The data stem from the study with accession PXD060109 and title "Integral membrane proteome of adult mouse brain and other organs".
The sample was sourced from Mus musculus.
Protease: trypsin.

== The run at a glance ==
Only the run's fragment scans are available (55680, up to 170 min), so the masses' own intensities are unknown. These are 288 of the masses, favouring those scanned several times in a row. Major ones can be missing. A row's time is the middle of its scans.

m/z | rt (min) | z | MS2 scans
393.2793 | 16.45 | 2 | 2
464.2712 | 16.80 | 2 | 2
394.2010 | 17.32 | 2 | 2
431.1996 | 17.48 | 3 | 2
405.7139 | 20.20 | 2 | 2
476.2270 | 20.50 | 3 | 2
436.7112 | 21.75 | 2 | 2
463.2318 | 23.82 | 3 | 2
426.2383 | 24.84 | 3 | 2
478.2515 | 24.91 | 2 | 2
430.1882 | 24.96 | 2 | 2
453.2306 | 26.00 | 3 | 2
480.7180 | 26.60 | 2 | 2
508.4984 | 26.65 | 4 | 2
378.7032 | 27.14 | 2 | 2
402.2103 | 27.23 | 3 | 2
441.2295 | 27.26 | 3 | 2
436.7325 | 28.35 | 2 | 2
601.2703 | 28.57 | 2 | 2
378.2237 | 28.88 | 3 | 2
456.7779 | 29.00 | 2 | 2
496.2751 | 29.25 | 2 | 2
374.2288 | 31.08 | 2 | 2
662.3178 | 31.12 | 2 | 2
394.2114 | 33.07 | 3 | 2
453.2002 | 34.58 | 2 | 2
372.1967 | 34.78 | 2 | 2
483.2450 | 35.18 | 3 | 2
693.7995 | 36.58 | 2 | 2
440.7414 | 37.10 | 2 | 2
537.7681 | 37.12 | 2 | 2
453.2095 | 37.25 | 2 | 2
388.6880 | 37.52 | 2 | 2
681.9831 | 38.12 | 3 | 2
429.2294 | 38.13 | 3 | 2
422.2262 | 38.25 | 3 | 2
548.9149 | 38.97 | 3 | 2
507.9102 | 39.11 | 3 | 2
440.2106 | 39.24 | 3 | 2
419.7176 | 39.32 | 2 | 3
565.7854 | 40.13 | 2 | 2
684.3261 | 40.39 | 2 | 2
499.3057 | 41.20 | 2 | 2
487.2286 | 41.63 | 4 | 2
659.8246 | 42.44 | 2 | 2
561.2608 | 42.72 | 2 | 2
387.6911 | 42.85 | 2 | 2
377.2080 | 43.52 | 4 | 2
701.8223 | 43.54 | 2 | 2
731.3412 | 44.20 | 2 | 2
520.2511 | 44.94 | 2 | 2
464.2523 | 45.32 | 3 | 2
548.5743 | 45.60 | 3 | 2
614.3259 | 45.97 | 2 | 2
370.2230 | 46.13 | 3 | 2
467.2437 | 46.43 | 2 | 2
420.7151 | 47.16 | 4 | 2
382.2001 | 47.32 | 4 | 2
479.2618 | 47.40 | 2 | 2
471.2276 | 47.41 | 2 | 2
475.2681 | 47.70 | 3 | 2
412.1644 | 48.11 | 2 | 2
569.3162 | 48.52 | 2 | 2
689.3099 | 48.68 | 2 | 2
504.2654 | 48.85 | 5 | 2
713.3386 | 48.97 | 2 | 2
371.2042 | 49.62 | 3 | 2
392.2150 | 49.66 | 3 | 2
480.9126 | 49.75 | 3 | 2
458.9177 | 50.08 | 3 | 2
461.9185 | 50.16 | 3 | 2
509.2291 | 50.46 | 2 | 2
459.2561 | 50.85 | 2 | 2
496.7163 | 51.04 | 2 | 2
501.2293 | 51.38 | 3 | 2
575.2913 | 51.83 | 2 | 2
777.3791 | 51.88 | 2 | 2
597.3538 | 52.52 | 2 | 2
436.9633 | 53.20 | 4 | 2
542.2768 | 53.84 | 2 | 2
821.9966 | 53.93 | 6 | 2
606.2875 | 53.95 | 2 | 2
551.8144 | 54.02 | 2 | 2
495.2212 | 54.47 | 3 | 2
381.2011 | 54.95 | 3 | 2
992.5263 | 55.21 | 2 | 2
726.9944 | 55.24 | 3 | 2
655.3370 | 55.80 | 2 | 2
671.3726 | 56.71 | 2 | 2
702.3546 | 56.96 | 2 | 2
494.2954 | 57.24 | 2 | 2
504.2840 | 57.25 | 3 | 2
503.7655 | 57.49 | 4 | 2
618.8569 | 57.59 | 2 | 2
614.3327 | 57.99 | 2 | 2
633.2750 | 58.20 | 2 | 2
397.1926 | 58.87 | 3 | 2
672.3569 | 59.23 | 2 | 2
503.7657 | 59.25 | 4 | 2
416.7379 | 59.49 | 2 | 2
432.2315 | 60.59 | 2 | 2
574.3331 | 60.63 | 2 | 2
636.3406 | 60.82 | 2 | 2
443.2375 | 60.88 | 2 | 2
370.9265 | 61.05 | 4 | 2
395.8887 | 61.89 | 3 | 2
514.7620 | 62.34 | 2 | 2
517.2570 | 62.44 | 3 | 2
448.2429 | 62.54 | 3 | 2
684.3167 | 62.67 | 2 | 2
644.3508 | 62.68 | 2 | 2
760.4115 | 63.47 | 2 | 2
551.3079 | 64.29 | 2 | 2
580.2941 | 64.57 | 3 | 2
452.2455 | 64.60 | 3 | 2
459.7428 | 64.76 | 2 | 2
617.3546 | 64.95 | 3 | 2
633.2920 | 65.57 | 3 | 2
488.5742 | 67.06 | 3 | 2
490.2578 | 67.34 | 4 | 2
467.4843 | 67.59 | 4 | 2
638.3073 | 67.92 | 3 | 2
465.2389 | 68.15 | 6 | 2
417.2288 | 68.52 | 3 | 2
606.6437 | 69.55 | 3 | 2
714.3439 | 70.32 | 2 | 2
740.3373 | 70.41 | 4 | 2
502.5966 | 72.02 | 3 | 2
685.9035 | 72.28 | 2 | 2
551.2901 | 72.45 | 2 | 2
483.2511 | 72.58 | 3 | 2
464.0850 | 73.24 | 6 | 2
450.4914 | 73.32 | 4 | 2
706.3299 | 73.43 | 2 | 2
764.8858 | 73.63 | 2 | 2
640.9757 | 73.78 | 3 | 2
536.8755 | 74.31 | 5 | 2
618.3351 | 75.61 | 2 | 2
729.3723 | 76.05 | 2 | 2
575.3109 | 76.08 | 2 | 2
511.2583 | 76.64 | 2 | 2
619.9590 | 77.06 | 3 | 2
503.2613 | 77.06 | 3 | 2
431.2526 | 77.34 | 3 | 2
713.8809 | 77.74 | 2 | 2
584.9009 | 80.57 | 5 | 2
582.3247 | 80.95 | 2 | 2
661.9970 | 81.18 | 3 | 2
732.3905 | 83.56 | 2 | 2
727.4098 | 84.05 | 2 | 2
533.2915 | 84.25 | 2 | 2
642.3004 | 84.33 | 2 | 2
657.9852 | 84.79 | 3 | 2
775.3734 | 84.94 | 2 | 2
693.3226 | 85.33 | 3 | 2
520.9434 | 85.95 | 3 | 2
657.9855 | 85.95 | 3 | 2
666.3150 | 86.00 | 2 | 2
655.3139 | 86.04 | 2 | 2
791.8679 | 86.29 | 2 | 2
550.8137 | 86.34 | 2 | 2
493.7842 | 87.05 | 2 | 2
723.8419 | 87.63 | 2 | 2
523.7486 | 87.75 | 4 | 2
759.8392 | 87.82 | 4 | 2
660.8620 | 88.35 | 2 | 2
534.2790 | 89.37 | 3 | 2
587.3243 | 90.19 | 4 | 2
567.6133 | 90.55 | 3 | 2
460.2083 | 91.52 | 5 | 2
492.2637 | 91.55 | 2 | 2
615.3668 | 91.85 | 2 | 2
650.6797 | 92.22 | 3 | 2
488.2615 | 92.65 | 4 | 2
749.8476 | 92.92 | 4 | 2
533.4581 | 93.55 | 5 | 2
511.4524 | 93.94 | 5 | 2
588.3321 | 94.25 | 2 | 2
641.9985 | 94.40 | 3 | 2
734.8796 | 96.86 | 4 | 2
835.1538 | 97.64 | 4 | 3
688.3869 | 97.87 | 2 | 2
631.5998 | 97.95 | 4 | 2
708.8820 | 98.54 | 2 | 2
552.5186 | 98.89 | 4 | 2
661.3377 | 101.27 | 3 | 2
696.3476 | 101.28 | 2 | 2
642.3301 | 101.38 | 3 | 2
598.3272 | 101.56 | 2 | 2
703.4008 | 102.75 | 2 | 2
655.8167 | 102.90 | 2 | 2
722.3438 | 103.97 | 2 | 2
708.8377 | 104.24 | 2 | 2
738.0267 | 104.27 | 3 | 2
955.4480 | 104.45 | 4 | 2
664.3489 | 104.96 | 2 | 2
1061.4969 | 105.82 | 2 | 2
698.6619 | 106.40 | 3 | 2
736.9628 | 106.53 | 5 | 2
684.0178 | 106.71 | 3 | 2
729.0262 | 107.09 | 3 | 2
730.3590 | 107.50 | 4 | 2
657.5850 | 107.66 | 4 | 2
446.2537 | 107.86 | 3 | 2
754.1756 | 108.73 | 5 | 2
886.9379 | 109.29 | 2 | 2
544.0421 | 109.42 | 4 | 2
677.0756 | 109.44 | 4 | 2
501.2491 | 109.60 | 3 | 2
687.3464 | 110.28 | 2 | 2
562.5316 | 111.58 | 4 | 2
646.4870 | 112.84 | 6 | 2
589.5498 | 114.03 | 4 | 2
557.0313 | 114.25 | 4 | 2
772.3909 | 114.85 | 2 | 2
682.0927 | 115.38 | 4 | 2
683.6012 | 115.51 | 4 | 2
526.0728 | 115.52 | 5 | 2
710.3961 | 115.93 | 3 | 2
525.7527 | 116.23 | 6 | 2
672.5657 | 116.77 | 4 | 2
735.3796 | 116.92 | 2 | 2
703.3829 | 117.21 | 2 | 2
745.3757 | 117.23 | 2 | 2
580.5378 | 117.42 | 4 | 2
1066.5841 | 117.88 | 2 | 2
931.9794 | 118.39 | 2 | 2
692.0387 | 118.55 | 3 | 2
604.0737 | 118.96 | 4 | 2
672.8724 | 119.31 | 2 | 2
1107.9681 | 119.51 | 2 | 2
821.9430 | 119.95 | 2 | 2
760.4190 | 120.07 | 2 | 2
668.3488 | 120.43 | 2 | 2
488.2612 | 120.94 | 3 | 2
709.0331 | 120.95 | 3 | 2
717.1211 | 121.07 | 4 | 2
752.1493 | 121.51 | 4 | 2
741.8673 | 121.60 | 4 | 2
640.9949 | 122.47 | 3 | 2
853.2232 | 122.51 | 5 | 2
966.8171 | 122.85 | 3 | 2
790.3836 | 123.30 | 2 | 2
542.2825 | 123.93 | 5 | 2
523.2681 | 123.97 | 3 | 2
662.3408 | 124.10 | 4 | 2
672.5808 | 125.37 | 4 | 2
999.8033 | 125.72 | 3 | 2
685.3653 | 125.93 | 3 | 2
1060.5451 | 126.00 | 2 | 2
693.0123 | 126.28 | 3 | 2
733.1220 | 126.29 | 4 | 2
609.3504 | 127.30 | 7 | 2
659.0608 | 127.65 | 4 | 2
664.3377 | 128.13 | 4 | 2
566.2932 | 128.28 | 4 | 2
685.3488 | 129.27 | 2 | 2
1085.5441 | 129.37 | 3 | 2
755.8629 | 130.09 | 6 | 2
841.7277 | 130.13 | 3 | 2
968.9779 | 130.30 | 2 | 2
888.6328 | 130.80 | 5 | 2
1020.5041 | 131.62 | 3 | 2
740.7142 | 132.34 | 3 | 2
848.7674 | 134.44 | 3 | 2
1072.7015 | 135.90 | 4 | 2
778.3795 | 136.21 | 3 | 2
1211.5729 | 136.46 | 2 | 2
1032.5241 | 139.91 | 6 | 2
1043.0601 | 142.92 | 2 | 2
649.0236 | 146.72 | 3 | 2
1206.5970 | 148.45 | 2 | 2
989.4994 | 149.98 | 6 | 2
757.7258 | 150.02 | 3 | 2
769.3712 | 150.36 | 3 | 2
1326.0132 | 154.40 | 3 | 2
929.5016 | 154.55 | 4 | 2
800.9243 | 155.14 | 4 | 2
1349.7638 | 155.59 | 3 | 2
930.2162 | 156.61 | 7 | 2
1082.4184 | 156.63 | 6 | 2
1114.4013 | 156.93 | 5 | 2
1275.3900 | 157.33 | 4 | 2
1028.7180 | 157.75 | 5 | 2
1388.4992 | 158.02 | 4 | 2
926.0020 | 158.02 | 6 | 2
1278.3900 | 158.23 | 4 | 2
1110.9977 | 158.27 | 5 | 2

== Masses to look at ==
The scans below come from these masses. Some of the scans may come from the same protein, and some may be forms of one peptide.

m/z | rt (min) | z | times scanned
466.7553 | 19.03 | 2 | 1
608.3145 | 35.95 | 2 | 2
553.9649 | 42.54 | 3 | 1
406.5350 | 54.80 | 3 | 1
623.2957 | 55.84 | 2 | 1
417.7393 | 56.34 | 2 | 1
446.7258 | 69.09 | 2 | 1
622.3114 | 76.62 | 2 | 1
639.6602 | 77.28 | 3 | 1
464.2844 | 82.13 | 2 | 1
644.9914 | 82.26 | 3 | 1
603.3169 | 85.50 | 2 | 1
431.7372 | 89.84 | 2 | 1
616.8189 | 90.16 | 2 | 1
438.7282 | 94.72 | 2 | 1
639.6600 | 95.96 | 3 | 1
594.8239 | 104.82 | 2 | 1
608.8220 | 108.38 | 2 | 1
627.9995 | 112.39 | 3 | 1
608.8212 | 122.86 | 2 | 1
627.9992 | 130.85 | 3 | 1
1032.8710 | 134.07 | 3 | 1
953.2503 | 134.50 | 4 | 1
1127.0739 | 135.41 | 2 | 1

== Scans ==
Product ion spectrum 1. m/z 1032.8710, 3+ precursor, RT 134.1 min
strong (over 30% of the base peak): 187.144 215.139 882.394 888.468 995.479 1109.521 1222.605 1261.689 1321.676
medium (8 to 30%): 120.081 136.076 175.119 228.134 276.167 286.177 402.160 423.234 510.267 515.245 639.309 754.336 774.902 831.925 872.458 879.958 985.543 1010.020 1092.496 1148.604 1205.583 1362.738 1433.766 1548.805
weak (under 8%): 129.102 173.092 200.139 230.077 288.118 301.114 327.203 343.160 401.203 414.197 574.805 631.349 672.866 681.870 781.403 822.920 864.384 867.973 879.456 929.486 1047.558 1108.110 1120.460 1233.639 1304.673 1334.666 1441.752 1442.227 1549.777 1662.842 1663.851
Peptide: TIATSQNRIYLTADNLVLNLQDESFTR (confidence 99%)
Protein: Prohibitin-2 (Phb2, O35129)
Explained peaks:
175.119 y1+
276.167 y2+
423.234 y3+
510.267 y4+
639.309 y5+
754.336 y6+
882.394 y7+
995.479 y8+
1109.521 y9+
1222.605 y10+
1321.676 y11+
215.139 b2+
286.177 b3+
872.458 b8+
985.543 b9+
1148.604 b10+
574.805 b10++
1261.689 b11+
631.349 b11++
1362.738 b12+
681.870 b12++
1433.766 b13+
1548.805 b14+
774.902 b14++
1662.842 b15+
831.925 b15++
888.468 b16++
1108.110 b20++
864.384 y7-H2O+
1092.496 y9-NH3+
1205.583 y10-NH3+
672.866 b12-H2O++
822.920 b15-H2O++
879.456 b16-H2O++
879.958 b16-NH3++
929.486 b17-NH3++
187.144 a2+
173.092 internal-AT
200.139 internal-NL-CO
228.134 internal-NL
230.077 internal-DN
288.118 internal-TAD
301.114 internal-ADN
327.203 internal-NLV
343.160 internal-DNL
401.203 internal-LTAD
402.160 internal-TADN
414.197 internal-ADNL
120.081 F immonium
136.076 Y immonium
1663.851 b15+ isotope

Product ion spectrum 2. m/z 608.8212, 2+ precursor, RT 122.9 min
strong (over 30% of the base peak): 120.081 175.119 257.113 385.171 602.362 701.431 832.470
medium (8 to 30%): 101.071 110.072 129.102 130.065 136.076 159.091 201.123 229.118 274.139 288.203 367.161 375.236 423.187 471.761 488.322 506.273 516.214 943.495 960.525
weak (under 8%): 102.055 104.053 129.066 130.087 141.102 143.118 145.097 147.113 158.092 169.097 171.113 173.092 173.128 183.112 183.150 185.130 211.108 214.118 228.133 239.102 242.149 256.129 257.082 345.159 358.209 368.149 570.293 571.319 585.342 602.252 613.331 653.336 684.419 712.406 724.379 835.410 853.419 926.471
Peptide: (fo)-DLQMVNISLR (confidence 80%) or another sequence or form (confidence 20%)
Protein: Prohibitin-2 (Phb2, O35129), if the peptide is right
Explained peaks:
175.119 y1+
288.203 y2+
375.236 y3+
488.322 y4+
602.362 y5+
701.431 y6+
832.470 y7+
960.525 y8+
257.113 b2+
385.171 b3+
516.214 b4+
158.092 y1-NH3+
358.209 y3-NH3+
943.495 y8-NH3+
471.761 y8-H2O++
239.102 b2-H2O+
367.161 b3-H2O+
368.149 b3-NH3+
229.118 a2+
173.128 internal-IS-CO
183.112 internal-IS-H2O
201.123 internal-IS
214.118 internal-VN
228.133 internal-NI
242.149 internal-LQ
345.159 internal-MVN
101.071 Q immonium
104.053 M immonium

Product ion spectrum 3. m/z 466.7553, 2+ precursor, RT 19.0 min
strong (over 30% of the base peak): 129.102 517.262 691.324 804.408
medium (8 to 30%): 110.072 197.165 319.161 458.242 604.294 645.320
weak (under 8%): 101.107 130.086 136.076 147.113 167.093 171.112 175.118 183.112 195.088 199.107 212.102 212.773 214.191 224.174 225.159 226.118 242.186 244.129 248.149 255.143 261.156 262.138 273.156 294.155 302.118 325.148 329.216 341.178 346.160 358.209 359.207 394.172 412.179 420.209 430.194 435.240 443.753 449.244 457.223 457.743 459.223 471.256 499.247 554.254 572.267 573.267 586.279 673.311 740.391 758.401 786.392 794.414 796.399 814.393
Peptide: KISSPTGS(fo)K (confidence 90%)
Protein: Prohibitin-2 (Phb2, O35129)
Explained peaks:
147.113 y1+
262.138 y2+
319.161 y3+
420.209 y4+
517.262 y5+
604.294 y6+
691.324 y7+
346.160 y7++
804.408 y8+
242.186 b2+
329.216 b3+
786.392 b8+
129.102 y1-H2O+
130.086 y1-NH3+
244.129 y2-H2O+
499.247 y5-H2O+
586.279 y6-H2O+
673.311 y7-H2O+
224.174 b2-H2O+
225.159 b2-NH3+
248.149 b5-H2O++
101.107 a1+
214.191 a2+
758.401 a8+
457.743 prec-H2O++
458.242 prec-NH3++
171.112 internal-PT-CO
199.107 internal-PT

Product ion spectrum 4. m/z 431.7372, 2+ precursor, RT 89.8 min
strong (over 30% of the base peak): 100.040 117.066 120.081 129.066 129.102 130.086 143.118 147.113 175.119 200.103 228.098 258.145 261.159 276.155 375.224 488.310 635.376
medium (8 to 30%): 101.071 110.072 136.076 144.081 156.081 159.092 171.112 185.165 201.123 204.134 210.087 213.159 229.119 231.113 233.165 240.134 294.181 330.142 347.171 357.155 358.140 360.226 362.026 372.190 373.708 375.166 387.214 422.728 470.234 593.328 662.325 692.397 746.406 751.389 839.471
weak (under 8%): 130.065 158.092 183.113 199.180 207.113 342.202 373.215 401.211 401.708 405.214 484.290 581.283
Peptide: (fo)-AQFLVEK (confidence 85%) or another sequence or form (confidence 15%)
Protein: Prohibitin-2 (Phb2, O35129)
Explained peaks:
147.113 y1+
276.155 y2+
375.224 y3+
488.310 y4+
635.376 y5+
100.040 b1+
228.098 b2+
375.166 b3+
129.102 y1-H2O+
130.086 y1-NH3+
258.145 y2-H2O+
746.406 y6-NH3+
373.215 y6-H2O++
373.708 y6-NH3++
210.087 b2-H2O+
357.155 b3-H2O+
358.140 b3-NH3+
200.103 a2+
347.171 a3+
422.728 prec-H2O++
185.165 internal-LV-CO
201.123 internal-VE-CO
213.159 internal-LV
229.119 internal-VE
233.165 internal-FL-CO
261.159 internal-FL
342.202 internal-LVE
360.226 internal-FLV
101.071 Q immonium
120.081 F immonium

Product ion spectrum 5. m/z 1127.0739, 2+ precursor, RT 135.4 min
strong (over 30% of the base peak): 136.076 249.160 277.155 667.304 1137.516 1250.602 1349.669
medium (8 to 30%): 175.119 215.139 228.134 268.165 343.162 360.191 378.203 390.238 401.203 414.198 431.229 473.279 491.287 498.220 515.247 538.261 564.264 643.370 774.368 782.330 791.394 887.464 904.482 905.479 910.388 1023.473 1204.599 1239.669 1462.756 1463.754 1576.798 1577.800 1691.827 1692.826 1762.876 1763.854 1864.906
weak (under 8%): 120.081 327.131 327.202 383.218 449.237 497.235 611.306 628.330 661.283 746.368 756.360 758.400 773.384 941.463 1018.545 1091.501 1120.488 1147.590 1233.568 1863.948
Peptide: IYLTADNLVLNLQDES(fo)FTR (confidence 55%) or IYLTADNLVLNLQDESFT(fo)R (confidence 35%)
Positional isomers that this scan does not fully resolve.
Protein: Prohibitin-2 (Phb2, O35129)
Explained peaks under the best match:
175.119 y1+
538.261 y4+
667.304 y5+
782.330 y6+
910.388 y7+
1023.473 y8+
1137.516 y9+
1250.602 y10+
1349.669 y11+
1462.756 y12+
1576.798 y13+
1691.827 y14+
1762.876 y15+
277.155 b2+
390.238 b3+
491.287 b4+
791.394 b7+
904.482 b8+
1120.488 y9-NH3+
1233.568 y10-NH3+
473.279 b4-H2O+
773.384 b7-H2O+
774.368 b7-NH3+
249.160 a2+
215.139 internal-LT
228.134 internal-NL
327.202 internal-NLV
343.162 internal-DNL
360.191 internal-YLT-H2O
378.203 internal-YLT
401.203 internal-LTAD
414.198 internal-ADNL
449.237 internal-YLTA
120.081 F immonium
136.076 Y immonium
905.479 b8+ isotope
1463.754 y12+ isotope
1577.800 y13+ isotope
1692.826 y14+ isotope

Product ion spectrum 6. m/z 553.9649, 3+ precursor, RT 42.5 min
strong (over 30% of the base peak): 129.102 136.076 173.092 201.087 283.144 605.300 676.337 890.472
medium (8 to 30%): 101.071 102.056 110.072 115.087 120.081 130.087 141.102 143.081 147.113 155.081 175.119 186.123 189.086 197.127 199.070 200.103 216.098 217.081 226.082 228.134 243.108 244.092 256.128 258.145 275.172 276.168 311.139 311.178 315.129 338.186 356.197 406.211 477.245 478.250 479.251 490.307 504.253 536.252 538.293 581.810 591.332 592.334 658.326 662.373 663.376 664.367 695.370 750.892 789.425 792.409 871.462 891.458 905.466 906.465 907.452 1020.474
Peptide: AAQNISK(cam)TIATSQNR (confidence 90%)
Protein: Prohibitin-2 (Phb2, O35129)
Explained peaks:
175.119 y1+
504.253 y4+
605.300 y5+
676.337 y6+
789.425 y7+
890.472 y8+
538.293 y9++
581.810 y10++
695.370 y12++
143.081 b2+
871.462 b8+
658.326 y6-H2O+
750.892 y13-NH3++
115.087 a2+
101.071 Q immonium

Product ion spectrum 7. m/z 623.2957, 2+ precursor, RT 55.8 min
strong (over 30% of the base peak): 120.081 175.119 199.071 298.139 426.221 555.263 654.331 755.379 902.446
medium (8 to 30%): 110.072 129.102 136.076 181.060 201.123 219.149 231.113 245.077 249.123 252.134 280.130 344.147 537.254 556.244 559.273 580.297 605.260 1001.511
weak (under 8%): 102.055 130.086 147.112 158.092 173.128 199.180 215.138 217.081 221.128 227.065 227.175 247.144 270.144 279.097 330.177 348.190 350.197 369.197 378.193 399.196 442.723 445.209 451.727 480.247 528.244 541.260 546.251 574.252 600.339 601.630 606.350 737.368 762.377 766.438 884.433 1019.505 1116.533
Peptide: ES(fo)VFTVEGGHR (confidence 75%) or (fo)-ESVFTVEGGHR (confidence 15%)
Positional isomers that this scan does not fully resolve.
Protein: Prohibitin-2 (Phb2, O35129)
Explained peaks under the best match:
175.119 y1+
369.197 y3+
426.221 y4+
555.263 y5+
654.331 y6+
755.379 y7+
378.193 y7++
902.446 y8+
451.727 y8++
1001.511 y9+
1116.533 y10+
245.077 b2+
344.147 b3+
158.092 y1-NH3+
537.254 y5-H2O+
737.368 y7-H2O+
884.433 y8-H2O+
442.723 y8-H2O++
227.065 b2-H2O+
574.252 b5-H2O+
102.055 a1+
217.081 a2+
173.128 internal-TV-CO
201.123 internal-TV
219.149 internal-VF-CO
221.128 internal-FT-CO
231.113 internal-FT-H2O
247.144 internal-VF
249.123 internal-FT
348.190 internal-VFT
110.072 H immonium
120.081 F immonium

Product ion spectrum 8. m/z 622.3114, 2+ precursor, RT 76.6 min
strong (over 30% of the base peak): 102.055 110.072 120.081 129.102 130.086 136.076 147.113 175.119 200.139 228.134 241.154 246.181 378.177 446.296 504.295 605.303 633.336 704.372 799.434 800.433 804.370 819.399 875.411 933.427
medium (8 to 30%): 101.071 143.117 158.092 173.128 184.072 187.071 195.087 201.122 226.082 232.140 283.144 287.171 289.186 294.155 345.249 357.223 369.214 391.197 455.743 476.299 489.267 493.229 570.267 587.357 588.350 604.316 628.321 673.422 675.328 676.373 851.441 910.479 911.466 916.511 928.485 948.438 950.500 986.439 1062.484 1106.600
Peptide: (fo)-IVQAEGEAEAAK (confidence 85%) or another sequence or form (confidence 15%)
Protein: Prohibitin-2 (Phb2, O35129)
Explained peaks:
147.113 y1+
289.186 y3+
489.267 y5+
675.328 y7+
804.370 y8+
875.411 y9+
241.154 b2+
369.214 b3+
129.102 y1-H2O+
130.086 y1-NH3+
200.139 y2-H2O+
201.122 y2-NH3+
986.439 y10-NH3+
493.229 y10-H2O++
101.071 Q immonium
102.055 E immonium

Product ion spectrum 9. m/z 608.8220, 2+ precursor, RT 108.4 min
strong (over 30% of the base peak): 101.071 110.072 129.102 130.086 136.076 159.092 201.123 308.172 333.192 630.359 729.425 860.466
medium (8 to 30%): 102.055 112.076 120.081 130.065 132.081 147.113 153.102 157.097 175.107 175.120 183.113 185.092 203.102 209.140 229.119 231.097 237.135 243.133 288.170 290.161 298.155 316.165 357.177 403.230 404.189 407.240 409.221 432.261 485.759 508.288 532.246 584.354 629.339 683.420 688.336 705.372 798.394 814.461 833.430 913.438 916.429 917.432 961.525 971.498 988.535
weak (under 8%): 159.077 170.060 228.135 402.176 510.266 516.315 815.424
Peptide: DLQMVNIS(fo)LR (confidence 90%)
Protein: Prohibitin-2 (Phb2, O35129)
Explained peaks:
175.120 y1+
403.230 y3+
516.315 y4+
630.359 y5+
729.425 y6+
860.466 y7+
988.535 y8+
229.119 b2+
357.177 b3+
971.498 y8-NH3+
485.759 y8-H2O++
201.123 a2+
101.071 Q immonium

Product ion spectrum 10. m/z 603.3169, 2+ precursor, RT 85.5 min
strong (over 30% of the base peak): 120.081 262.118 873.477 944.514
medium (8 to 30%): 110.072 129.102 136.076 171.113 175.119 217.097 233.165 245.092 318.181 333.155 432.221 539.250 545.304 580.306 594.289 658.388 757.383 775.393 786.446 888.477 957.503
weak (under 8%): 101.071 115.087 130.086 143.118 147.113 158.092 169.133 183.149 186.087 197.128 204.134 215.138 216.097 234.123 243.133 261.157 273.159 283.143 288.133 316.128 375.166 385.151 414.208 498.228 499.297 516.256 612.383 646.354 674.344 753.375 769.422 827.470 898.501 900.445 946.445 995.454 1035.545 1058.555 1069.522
Peptide: FNASQLIT(fo)QR (confidence 85%) or another sequence or form (confidence 15%)
Protein: Prohibitin-2 (Phb2, O35129)
Explained peaks:
175.119 y1+
432.221 y3+
545.304 y4+
658.388 y5+
786.446 y6+
873.477 y7+
944.514 y8+
1058.555 y9+
262.118 b2+
333.155 b3+
158.092 y1-NH3+
414.208 y3-H2O+
769.422 y6-NH3+
245.092 b2-NH3+
316.128 b3-NH3+
757.383 b7-NH3+
234.123 a2+
186.087 internal-NA
215.138 internal-IT(fo)-CO
216.097 internal-SQ
243.133 internal-IT(fo)
101.071 Q immonium
120.081 F immonium

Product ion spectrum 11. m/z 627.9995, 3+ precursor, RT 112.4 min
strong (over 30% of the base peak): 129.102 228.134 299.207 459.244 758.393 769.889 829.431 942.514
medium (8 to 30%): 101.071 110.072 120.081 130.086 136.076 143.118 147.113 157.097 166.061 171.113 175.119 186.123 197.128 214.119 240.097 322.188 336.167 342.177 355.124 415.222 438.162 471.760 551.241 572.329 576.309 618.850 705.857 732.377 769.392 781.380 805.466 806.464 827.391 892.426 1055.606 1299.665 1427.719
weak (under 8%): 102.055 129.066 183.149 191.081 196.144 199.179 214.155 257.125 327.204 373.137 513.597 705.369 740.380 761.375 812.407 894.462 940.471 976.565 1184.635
Peptide: IGGVQQDT(fo)ILAEGLHFR (confidence 90%)
Protein: Prohibitin-2 (Phb2, O35129)
Explained peaks:
175.119 y1+
322.188 y2+
459.244 y3+
572.329 y4+
758.393 y6+
829.431 y7+
415.222 y7++
942.514 y8+
471.760 y8++
1055.606 y9+
1184.635 y10+
1299.665 y11+
1427.719 y12+
171.113 b2+
228.134 b3+
327.204 b4+
827.391 b8+
940.471 b9+
740.380 y6-H2O+
812.407 y7-NH3+
705.369 y12-H2O++
705.857 y12-NH3++
769.392 y13-H2O++
769.889 y13-NH3++
143.118 a2+
299.207 a4+
129.102 internal-GV-CO
157.097 internal-GV
214.119 internal-GGV
257.125 internal-QQ
342.177 internal-GGVQ
355.124 internal-QDT(fo)-H2O
373.137 internal-QDT(fo)
101.071 Q immonium
102.055 E immonium
110.072 H immonium
120.081 F immonium

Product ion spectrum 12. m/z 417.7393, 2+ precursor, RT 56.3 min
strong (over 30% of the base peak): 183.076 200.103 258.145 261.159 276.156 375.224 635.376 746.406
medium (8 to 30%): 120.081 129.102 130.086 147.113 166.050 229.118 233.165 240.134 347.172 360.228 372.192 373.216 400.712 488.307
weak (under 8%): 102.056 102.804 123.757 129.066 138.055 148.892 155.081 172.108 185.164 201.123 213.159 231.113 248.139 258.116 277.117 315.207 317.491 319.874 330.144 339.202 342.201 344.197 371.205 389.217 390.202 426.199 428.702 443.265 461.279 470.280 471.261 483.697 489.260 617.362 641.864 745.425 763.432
Against scan 4, this peptide measures about 28.00 Da lighter. The peaks in common include scan 4's y1+, y2+, y3+, y4+ and y5+. Moved by the same mass: scan 4's b2+ to 200.103, b3+ to 347.172.
Peptide: AQFLVEK (confidence 99%)
Protein: Prohibitin-2 (Phb2, O35129)
Explained peaks:
147.113 y1+
276.156 y2+
375.224 y3+
488.307 y4+
635.376 y5+
763.432 y6+
200.103 b2+
347.172 b3+
129.102 y1-H2O+
130.086 y1-NH3+
258.145 y2-H2O+
617.362 y5-H2O+
745.425 y6-H2O+
746.406 y6-NH3+
373.216 y6-H2O++
183.076 b2-NH3+
330.144 b3-NH3+
172.108 a2+
185.164 internal-LV-CO
201.123 internal-VE-CO
213.159 internal-LV
229.118 internal-VE
233.165 internal-FL-CO
261.159 internal-FL
342.201 internal-LVE
360.228 internal-FLV
389.217 internal-QFL
102.056 E immonium
120.081 F immonium

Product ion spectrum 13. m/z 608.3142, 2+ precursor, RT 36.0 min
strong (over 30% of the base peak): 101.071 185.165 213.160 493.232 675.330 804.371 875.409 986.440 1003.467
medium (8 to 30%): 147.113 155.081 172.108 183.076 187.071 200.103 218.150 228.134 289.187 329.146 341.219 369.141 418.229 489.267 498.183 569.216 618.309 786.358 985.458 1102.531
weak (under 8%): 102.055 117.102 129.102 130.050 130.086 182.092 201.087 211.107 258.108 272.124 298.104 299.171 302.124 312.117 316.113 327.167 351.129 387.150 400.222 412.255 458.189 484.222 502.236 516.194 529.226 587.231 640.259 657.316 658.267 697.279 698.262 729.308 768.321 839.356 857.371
Compared with scan 8, this peptide measures about 27.99 Da lighter. Recurring here: scan 8's y1+, y3+, y5+, y7+, y8+ and y9+. Moved by the same mass: that scan's b2+ to 213.160, b3+ to 341.219.
Peptide: IVQAEGEAEAAK (confidence 99%)
Protein: Prohibitin-2 (Phb2, O35129)
Explained peaks:
147.113 y1+
218.150 y2+
289.187 y3+
418.229 y4+
489.267 y5+
618.309 y6+
675.330 y7+
804.371 y8+
875.409 y9+
1003.467 y10+
502.236 y10++
1102.531 y11+
213.160 b2+
341.219 b3+
412.255 b4+
129.102 y1-H2O+
130.086 y1-NH3+
400.222 y4-H2O+
657.316 y7-H2O+
786.358 y8-H2O+
985.458 y10-H2O+
986.440 y10-NH3+
493.232 y10-H2O++
185.165 a2+
172.108 internal-QA-CO
183.076 internal-AE-H2O
187.071 internal-EG
200.103 internal-QA
201.087 internal-AE
228.134 internal-VQ
258.108 internal-AEG
272.124 internal-AEA
298.104 internal-EGE-H2O
299.171 internal-VQA
316.113 internal-EGE
329.146 internal-QAE
387.150 internal-AEGE
101.071 Q immonium
102.055 E immonium

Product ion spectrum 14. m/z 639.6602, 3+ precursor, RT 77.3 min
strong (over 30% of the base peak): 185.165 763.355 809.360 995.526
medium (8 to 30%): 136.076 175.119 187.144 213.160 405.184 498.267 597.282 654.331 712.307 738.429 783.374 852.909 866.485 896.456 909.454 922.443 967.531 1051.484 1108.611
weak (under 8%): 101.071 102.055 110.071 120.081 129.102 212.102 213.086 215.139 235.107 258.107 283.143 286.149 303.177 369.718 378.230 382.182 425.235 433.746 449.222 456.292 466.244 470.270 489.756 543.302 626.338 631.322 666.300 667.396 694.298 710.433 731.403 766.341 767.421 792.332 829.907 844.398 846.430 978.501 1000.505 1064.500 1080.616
Peptide: VLSRPNAQELPS(fo)MYQR (confidence 90%)
Protein: Prohibitin-2 (Phb2, O35129)
Explained peaks:
175.119 y1+
303.177 y2+
466.244 y3+
597.282 y4+
712.307 y5+
809.360 y6+
405.184 y6++
922.443 y7+
1051.484 y8+
852.909 y14++
909.454 y15++
213.160 b2+
456.292 b4+
738.429 b7+
369.718 b7++
866.485 b8+
433.746 b8++
995.526 b9+
498.267 b9++
1108.611 b10+
286.149 y2-NH3+
694.298 y5-H2O+
792.332 y6-NH3+
844.398 y14-NH3++
425.235 b8-NH3++
978.501 b9-NH3+
489.756 b9-NH3++
185.165 a2+
710.433 a7+
967.531 a9+
1080.616 a10+
212.102 internal-PN
213.086 internal-PS(fo)
258.107 internal-QE
283.143 internal-PNA
101.071 Q immonium
102.055 E immonium
136.076 Y immonium

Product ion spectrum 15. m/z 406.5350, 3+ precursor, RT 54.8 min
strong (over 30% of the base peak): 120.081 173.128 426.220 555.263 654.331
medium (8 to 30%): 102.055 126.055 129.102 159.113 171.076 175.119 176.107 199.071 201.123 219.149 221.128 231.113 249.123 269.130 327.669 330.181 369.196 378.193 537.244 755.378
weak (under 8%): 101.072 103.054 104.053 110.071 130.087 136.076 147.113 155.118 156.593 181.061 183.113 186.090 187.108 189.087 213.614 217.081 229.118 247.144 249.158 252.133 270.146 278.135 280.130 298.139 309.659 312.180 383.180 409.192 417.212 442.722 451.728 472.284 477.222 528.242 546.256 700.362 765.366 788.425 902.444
Peptide: ESVFTVEGGHR (confidence 99%)
Protein: Prohibitin-2 (Phb2, O35129)
Explained peaks:
175.119 y1+
312.180 y2+
156.593 y2++
369.196 y3+
426.220 y4+
213.614 y4++
555.263 y5+
278.135 y5++
654.331 y6+
327.669 y6++
755.378 y7+
378.193 y7++
902.444 y8+
451.728 y8++
217.081 b2+
409.192 y4-NH3+
269.130 y5-H2O++
442.722 y8-H2O++
199.071 b2-H2O+
298.139 b3-H2O+
546.256 b5-H2O+
102.055 a1+
189.087 a2+
159.113 internal-SV-CO
173.128 internal-TV-CO
183.113 internal-TV-H2O
187.108 internal-SV
201.123 internal-TV
219.149 internal-VF-CO
221.128 internal-FT-CO
229.118 internal-VE
231.113 internal-FT-H2O
247.144 internal-VF
249.123 internal-FT
110.071 H immonium
120.081 F immonium

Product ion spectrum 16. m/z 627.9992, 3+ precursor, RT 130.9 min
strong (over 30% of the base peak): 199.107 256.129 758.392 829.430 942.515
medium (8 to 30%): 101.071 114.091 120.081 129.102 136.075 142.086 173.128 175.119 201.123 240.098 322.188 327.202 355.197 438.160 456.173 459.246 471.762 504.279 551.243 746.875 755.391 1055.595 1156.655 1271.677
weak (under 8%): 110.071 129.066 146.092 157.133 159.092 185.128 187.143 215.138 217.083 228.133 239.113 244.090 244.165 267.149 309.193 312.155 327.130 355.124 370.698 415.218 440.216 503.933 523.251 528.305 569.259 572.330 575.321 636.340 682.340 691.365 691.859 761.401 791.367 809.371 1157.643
Same precursor as scan 11, but 18 min later. A modification may sit on another residue here, which would move the fragments between the two sites. The peaks in common include that scan's y3+, y4+, y6+, y7+, y7++, y8+, y8++ and y9+.
Peptide: (fo)-IGGVQQDTILAEGLHFR (confidence 85%) or another sequence or form (confidence 15%)
Protein: Prohibitin-2 (Phb2, O35129)
Explained peaks:
175.119 y1+
322.188 y2+
459.246 y3+
572.330 y4+
758.392 y6+
829.430 y7+
415.218 y7++
942.515 y8+
471.762 y8++
1055.595 y9+
528.305 y9++
1156.655 y10+
1271.677 y11+
636.340 y11++
142.086 b1+
199.107 b2+
256.129 b3+
355.197 b4+
370.698 y6-H2O++
691.365 y12-H2O++
691.859 y12-NH3++
755.391 y13-H2O++
809.371 b8-H2O+
114.091 a1+
228.133 a3+
327.202 a4+
157.133 internal-LA-CO
185.128 internal-LA
187.143 internal-TI-CO
215.138 internal-TI
217.083 internal-DT
244.090 internal-QD
101.071 Q immonium
110.071 H immonium
120.081 F immonium

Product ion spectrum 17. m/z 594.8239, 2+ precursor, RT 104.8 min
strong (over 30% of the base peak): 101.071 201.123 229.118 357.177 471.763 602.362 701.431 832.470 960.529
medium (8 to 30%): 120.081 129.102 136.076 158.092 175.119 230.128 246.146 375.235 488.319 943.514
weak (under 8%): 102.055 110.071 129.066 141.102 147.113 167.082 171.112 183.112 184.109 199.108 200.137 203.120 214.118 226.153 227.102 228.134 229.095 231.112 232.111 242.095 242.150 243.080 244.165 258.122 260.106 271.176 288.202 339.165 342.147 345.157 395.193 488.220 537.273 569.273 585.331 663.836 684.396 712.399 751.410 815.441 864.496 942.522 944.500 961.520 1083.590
Compared with scan 9, the neutral mass is about 28.00 Da lighter. Recurring here: that scan's b2+, b3+ and y1+. Moved by the same mass: scan 9's y3+ to 375.235, y4+ to 488.319, y5+ to 602.362, y6+ to 701.431, y7+ to 832.470.
Peptide: DLQMVNISLR (confidence 99%)
Protein: Prohibitin-2 (Phb2, O35129)
Explained peaks:
175.119 y1+
288.202 y2+
375.235 y3+
488.319 y4+
602.362 y5+
701.431 y6+
832.470 y7+
960.529 y8+
229.118 b2+
357.177 b3+
488.220 b4+
158.092 y1-NH3+
271.176 y2-NH3+
585.331 y5-NH3+
815.441 y7-NH3+
942.522 y8-H2O+
471.763 y8-H2O++
339.165 b3-H2O+
569.273 b5-H2O+
201.123 a2+
214.118 internal-VN
228.134 internal-NI
232.111 internal-QM-CO
242.150 internal-LQ
260.106 internal-QM
345.157 internal-MVN
101.071 Q immonium

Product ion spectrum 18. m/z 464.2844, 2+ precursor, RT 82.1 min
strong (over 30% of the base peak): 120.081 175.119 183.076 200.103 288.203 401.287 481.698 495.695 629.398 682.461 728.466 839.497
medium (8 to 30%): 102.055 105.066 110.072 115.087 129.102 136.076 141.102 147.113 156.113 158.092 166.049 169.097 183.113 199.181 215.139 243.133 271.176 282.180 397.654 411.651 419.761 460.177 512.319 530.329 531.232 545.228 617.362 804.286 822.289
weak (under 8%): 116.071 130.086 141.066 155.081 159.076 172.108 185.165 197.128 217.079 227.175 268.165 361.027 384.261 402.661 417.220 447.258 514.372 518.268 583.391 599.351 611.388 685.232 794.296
Peptide: AQVS(fo)LLIR (confidence 90%)
Protein: Prohibitin-2 (Phb2, O35129)
Explained peaks:
175.119 y1+
288.203 y2+
401.287 y3+
514.372 y4+
629.398 y5+
728.466 y6+
200.103 b2+
158.092 y1-NH3+
384.261 y3-NH3+
611.388 y5-H2O+
839.497 y7-NH3+
419.761 y7-H2O++
183.076 b2-NH3+
172.108 a2+
271.176 a3+
199.181 internal-LL-CO
227.175 internal-LL

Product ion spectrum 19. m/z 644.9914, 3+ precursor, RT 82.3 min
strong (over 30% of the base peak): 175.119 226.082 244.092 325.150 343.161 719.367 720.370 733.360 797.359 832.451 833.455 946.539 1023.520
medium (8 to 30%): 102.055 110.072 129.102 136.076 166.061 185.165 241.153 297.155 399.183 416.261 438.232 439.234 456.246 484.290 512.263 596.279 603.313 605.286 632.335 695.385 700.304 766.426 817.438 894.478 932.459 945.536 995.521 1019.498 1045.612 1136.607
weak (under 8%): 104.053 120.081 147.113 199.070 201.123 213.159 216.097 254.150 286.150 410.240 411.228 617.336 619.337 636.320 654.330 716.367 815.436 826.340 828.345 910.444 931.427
Peptide: VLS(fo)RPNAQELPSM(ox)YQR (confidence 60%) or (fo)-VLSRPNAQELPSM(ox)YQR (confidence 25%) or another sequence or form (confidence 15%)
Positional isomers that this scan does not fully resolve.
Protein: Prohibitin-2 (Phb2, O35129), if the peptide is right
Explained peaks under the best match:
175.119 y1+
700.304 y5+
797.359 y6+
399.183 y6++
910.444 y7+
213.159 b2+
484.290 b4+
695.385 b6+
766.426 b7+
894.478 b8+
1023.520 b9+
512.263 b9++
1136.607 b10+
617.336 b11++
286.150 y2-NH3+
733.360 y6-CH4SO+
439.234 b8-NH3++
185.165 a2+
995.521 a9+
102.055 E immonium
104.053 M immonium
136.076 Y immonium

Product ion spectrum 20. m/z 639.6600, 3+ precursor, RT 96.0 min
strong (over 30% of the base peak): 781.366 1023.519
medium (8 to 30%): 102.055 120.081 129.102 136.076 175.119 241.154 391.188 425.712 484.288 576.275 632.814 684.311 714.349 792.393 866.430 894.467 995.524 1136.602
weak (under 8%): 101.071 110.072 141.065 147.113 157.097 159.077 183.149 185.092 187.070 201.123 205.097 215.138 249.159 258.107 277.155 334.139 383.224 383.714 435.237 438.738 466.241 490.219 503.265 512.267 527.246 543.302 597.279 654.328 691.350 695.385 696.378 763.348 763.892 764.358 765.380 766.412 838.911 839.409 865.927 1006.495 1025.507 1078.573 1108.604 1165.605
The same precursor as scan 14, but 19 min later. A modification may sit on another residue here, which would move the fragments between the two sites. The peaks in common include that scan's y1+, y3+ and y4+.
Peptide: (fo)-VLSRPNAQELPSMYQR (confidence 80%) or another sequence or form (confidence 20%)
Protein: Prohibitin-2 (Phb2, O35129), if the peptide is right
Explained peaks:
175.119 y1+
466.241 y3+
597.279 y4+
684.311 y5+
781.366 y6+
391.188 y6++
576.275 y9++
838.911 y14++
241.154 b2+
484.288 b4+
695.385 b6+
766.412 b7+
383.714 b7++
894.467 b8+
1023.519 b9+
512.267 b9++
1136.602 b10+
763.348 y6-H2O+
438.738 b8-H2O++
1006.495 b9-NH3+
503.265 b9-H2O++
995.524 a9+
1108.604 a10+
157.097 internal-PS-CO
185.092 internal-PS
201.123 internal-LS
258.107 internal-QE
101.071 Q immonium
102.055 E immonium
136.076 Y immonium
839.409 y14++ isotope

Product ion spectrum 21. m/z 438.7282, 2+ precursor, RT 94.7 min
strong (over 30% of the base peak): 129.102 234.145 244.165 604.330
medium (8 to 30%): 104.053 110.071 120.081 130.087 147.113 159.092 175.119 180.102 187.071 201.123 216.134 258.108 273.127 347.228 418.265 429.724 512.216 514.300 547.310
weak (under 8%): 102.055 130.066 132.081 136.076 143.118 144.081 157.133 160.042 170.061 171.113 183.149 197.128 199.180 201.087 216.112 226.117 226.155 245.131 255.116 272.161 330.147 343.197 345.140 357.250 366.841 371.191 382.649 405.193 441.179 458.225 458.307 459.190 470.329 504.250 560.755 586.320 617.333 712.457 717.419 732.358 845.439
Peptide: (fo)-MLGEALSK (confidence 50%) or another sequence or form (confidence 50%)
Protein: Prohibitin-2 (Phb2, O35129), if the peptide is right
Explained peaks:
147.113 y1+
234.145 y2+
347.228 y3+
418.265 y4+
547.310 y5+
604.330 y6+
717.419 y7+
160.042 b1+
273.127 b2+
330.147 b3+
459.190 b4+
129.102 y1-H2O+
130.087 y1-NH3+
216.134 y2-H2O+
201.123 y4-NH3++
586.320 y6-H2O+
255.116 b2-H2O+
441.179 b4-H2O+
512.216 b5-H2O+
245.131 a2+
429.724 prec-H2O++
143.118 internal-LG-CO
171.113 internal-LG
187.071 internal-GE
201.087 internal-EA
258.108 internal-GEA
272.161 internal-ALS
371.191 internal-LGEA
102.055 E immonium
104.053 M immonium

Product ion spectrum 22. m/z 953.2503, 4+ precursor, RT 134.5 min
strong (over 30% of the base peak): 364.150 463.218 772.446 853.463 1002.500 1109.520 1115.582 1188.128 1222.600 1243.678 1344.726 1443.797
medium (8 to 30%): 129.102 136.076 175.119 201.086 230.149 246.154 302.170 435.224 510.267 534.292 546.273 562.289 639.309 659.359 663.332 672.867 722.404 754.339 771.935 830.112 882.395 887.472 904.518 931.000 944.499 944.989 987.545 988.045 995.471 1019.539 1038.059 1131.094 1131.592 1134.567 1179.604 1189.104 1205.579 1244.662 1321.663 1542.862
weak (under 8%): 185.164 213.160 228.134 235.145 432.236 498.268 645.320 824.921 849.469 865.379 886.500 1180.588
Peptide: AAQNISKTIATSQNRIYLTADNLVLNLQDESFTR selected as M+1 (confidence 90%)
Protein: Prohibitin-2 (Phb2, O35129)
Explained peaks:
175.119 y1+
510.267 y4+
639.309 y5+
754.339 y6+
882.395 y7+
995.471 y8+
1109.520 y9+
1222.600 y10+
1321.663 y11+
498.268 b5+
849.469 b16++
931.000 b17++
987.545 b18++
1038.059 b19++
1131.094 b21++
1188.128 b22++
1244.662 b23++
830.112 b23+++
865.379 y7-NH3+
1205.579 y10-NH3+
1179.604 b22-NH3++
364.150 internal-ESF
136.076 Y immonium
988.045 b18++ isotope
1131.592 b21++ isotope

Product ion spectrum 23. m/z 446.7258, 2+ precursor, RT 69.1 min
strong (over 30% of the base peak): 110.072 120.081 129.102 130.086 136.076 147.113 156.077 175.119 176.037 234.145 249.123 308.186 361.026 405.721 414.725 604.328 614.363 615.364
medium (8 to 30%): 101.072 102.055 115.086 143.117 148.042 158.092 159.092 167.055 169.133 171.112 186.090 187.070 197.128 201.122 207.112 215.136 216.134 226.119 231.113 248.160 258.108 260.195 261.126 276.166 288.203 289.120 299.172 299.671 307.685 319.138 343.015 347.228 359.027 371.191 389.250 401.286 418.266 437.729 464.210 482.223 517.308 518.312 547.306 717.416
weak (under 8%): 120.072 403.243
Peptide: (fo)-M(ox)LGEALSK (confidence 90%)
Protein: Prohibitin-2 (Phb2, O35129)
Explained peaks:
147.113 y1+
234.145 y2+
347.228 y3+
418.266 y4+
547.306 y5+
604.328 y6+
717.416 y7+
176.037 b1+
289.120 b2+
129.102 y1-H2O+
130.086 y1-NH3+
216.134 y2-H2O+
201.122 y4-NH3++
482.223 b5-CH4SO+
148.042 a1+
261.126 a2+
414.725 prec-CH4SO++
258.108 internal-GEA
371.191 internal-LGEA
102.055 E immonium

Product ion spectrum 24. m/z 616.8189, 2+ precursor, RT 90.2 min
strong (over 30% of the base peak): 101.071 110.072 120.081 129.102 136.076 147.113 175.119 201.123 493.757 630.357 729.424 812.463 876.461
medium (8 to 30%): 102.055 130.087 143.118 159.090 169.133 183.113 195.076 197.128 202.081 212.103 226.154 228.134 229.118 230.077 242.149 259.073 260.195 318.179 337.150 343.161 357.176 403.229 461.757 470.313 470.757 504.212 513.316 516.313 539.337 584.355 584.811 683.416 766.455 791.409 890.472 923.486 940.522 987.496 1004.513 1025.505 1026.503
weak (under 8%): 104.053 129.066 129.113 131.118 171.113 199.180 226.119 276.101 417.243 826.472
Relative to scan 9, the neutral mass is about 15.99 Da heavier. Shared peaks include scan 9's b2+, b3+, y1+, y3+, y4+, y5+ and y6+. Shifted by that mass: that scan's y7+ to 876.461, y8+ to 1004.513.
Peptide: DLQM(ox)VNIS(fo)LR (confidence 90%)
Protein: Prohibitin-2 (Phb2, O35129)
Explained peaks:
175.119 y1+
403.229 y3+
516.313 y4+
630.357 y5+
729.424 y6+
876.461 y7+
1004.513 y8+
229.118 b2+
357.176 b3+
504.212 b4+
812.463 y7-CH4SO+
940.522 y8-CH4SO+
987.496 y8-NH3+
493.757 y8-H2O++
201.123 a2+
343.161 internal-NIS(fo)
101.071 Q immonium
104.053 M immonium
129.113 R immonium

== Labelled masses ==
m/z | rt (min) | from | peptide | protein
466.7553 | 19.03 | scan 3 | KISSPTGS(fo)K | Phb2
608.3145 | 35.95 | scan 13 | IVQAEGEAEAAK | Phb2
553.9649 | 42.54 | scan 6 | AAQNISK(cam)TIATSQNR | Phb2
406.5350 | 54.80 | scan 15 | ESVFTVEGGHR | Phb2
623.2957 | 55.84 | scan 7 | ES(fo)VFTVEGGHR (site uncertain) | Phb2
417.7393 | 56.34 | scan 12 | AQFLVEK | Phb2
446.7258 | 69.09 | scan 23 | (fo)-M(ox)LGEALSK | Phb2
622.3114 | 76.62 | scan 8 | (fo)-IVQAEGEAEAAK | Phb2
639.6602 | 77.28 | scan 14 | VLSRPNAQELPS(fo)MYQR | Phb2
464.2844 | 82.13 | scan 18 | AQVS(fo)LLIR | Phb2
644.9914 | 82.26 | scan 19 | VLS(fo)RPNAQELPSM(ox)YQR (uncertain) | Phb2, if the peptide is right
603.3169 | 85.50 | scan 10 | FNASQLIT(fo)QR | Phb2
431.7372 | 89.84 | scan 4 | (fo)-AQFLVEK | Phb2
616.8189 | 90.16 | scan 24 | DLQM(ox)VNIS(fo)LR | Phb2
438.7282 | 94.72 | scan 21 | (fo)-MLGEALSK (uncertain) | Phb2, if the peptide is right
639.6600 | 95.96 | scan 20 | (fo)-VLSRPNAQELPSMYQR (uncertain) | Phb2, if the peptide is right
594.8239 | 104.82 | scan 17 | DLQMVNISLR | Phb2
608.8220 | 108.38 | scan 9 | DLQMVNIS(fo)LR | Phb2
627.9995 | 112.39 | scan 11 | IGGVQQDT(fo)ILAEGLHFR | Phb2
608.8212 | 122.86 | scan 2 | (fo)-DLQMVNISLR (uncertain) | Phb2, if the peptide is right
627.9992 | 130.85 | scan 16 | (fo)-IGGVQQDTILAEGLHFR | Phb2
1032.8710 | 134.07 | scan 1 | TIATSQNRIYLTADNLVLNLQDESFTR | Phb2
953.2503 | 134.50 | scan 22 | AAQNISKTIATSQNRIYLTADNLVLNLQDESFTR selected as M+1 | Phb2
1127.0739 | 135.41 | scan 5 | IYLTADNLVLNLQDES(fo)FTR (site uncertain) | Phb2

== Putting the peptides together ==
- Scans 1, 3, 4, 5, 6, 7, 8, 9, 10, 11, 12, 13, 14, 15, 16, 17, 18, 22, 23 and 24: 14 peptides of Prohibitin-2 (Phb2, O35129). These scans cover residues 38-48, 55-71, 89-123, 148-165, 210-216, 225-244 and 256-289 of its 299 residues. Scans 2, 19, 20 and 21 may belong here too.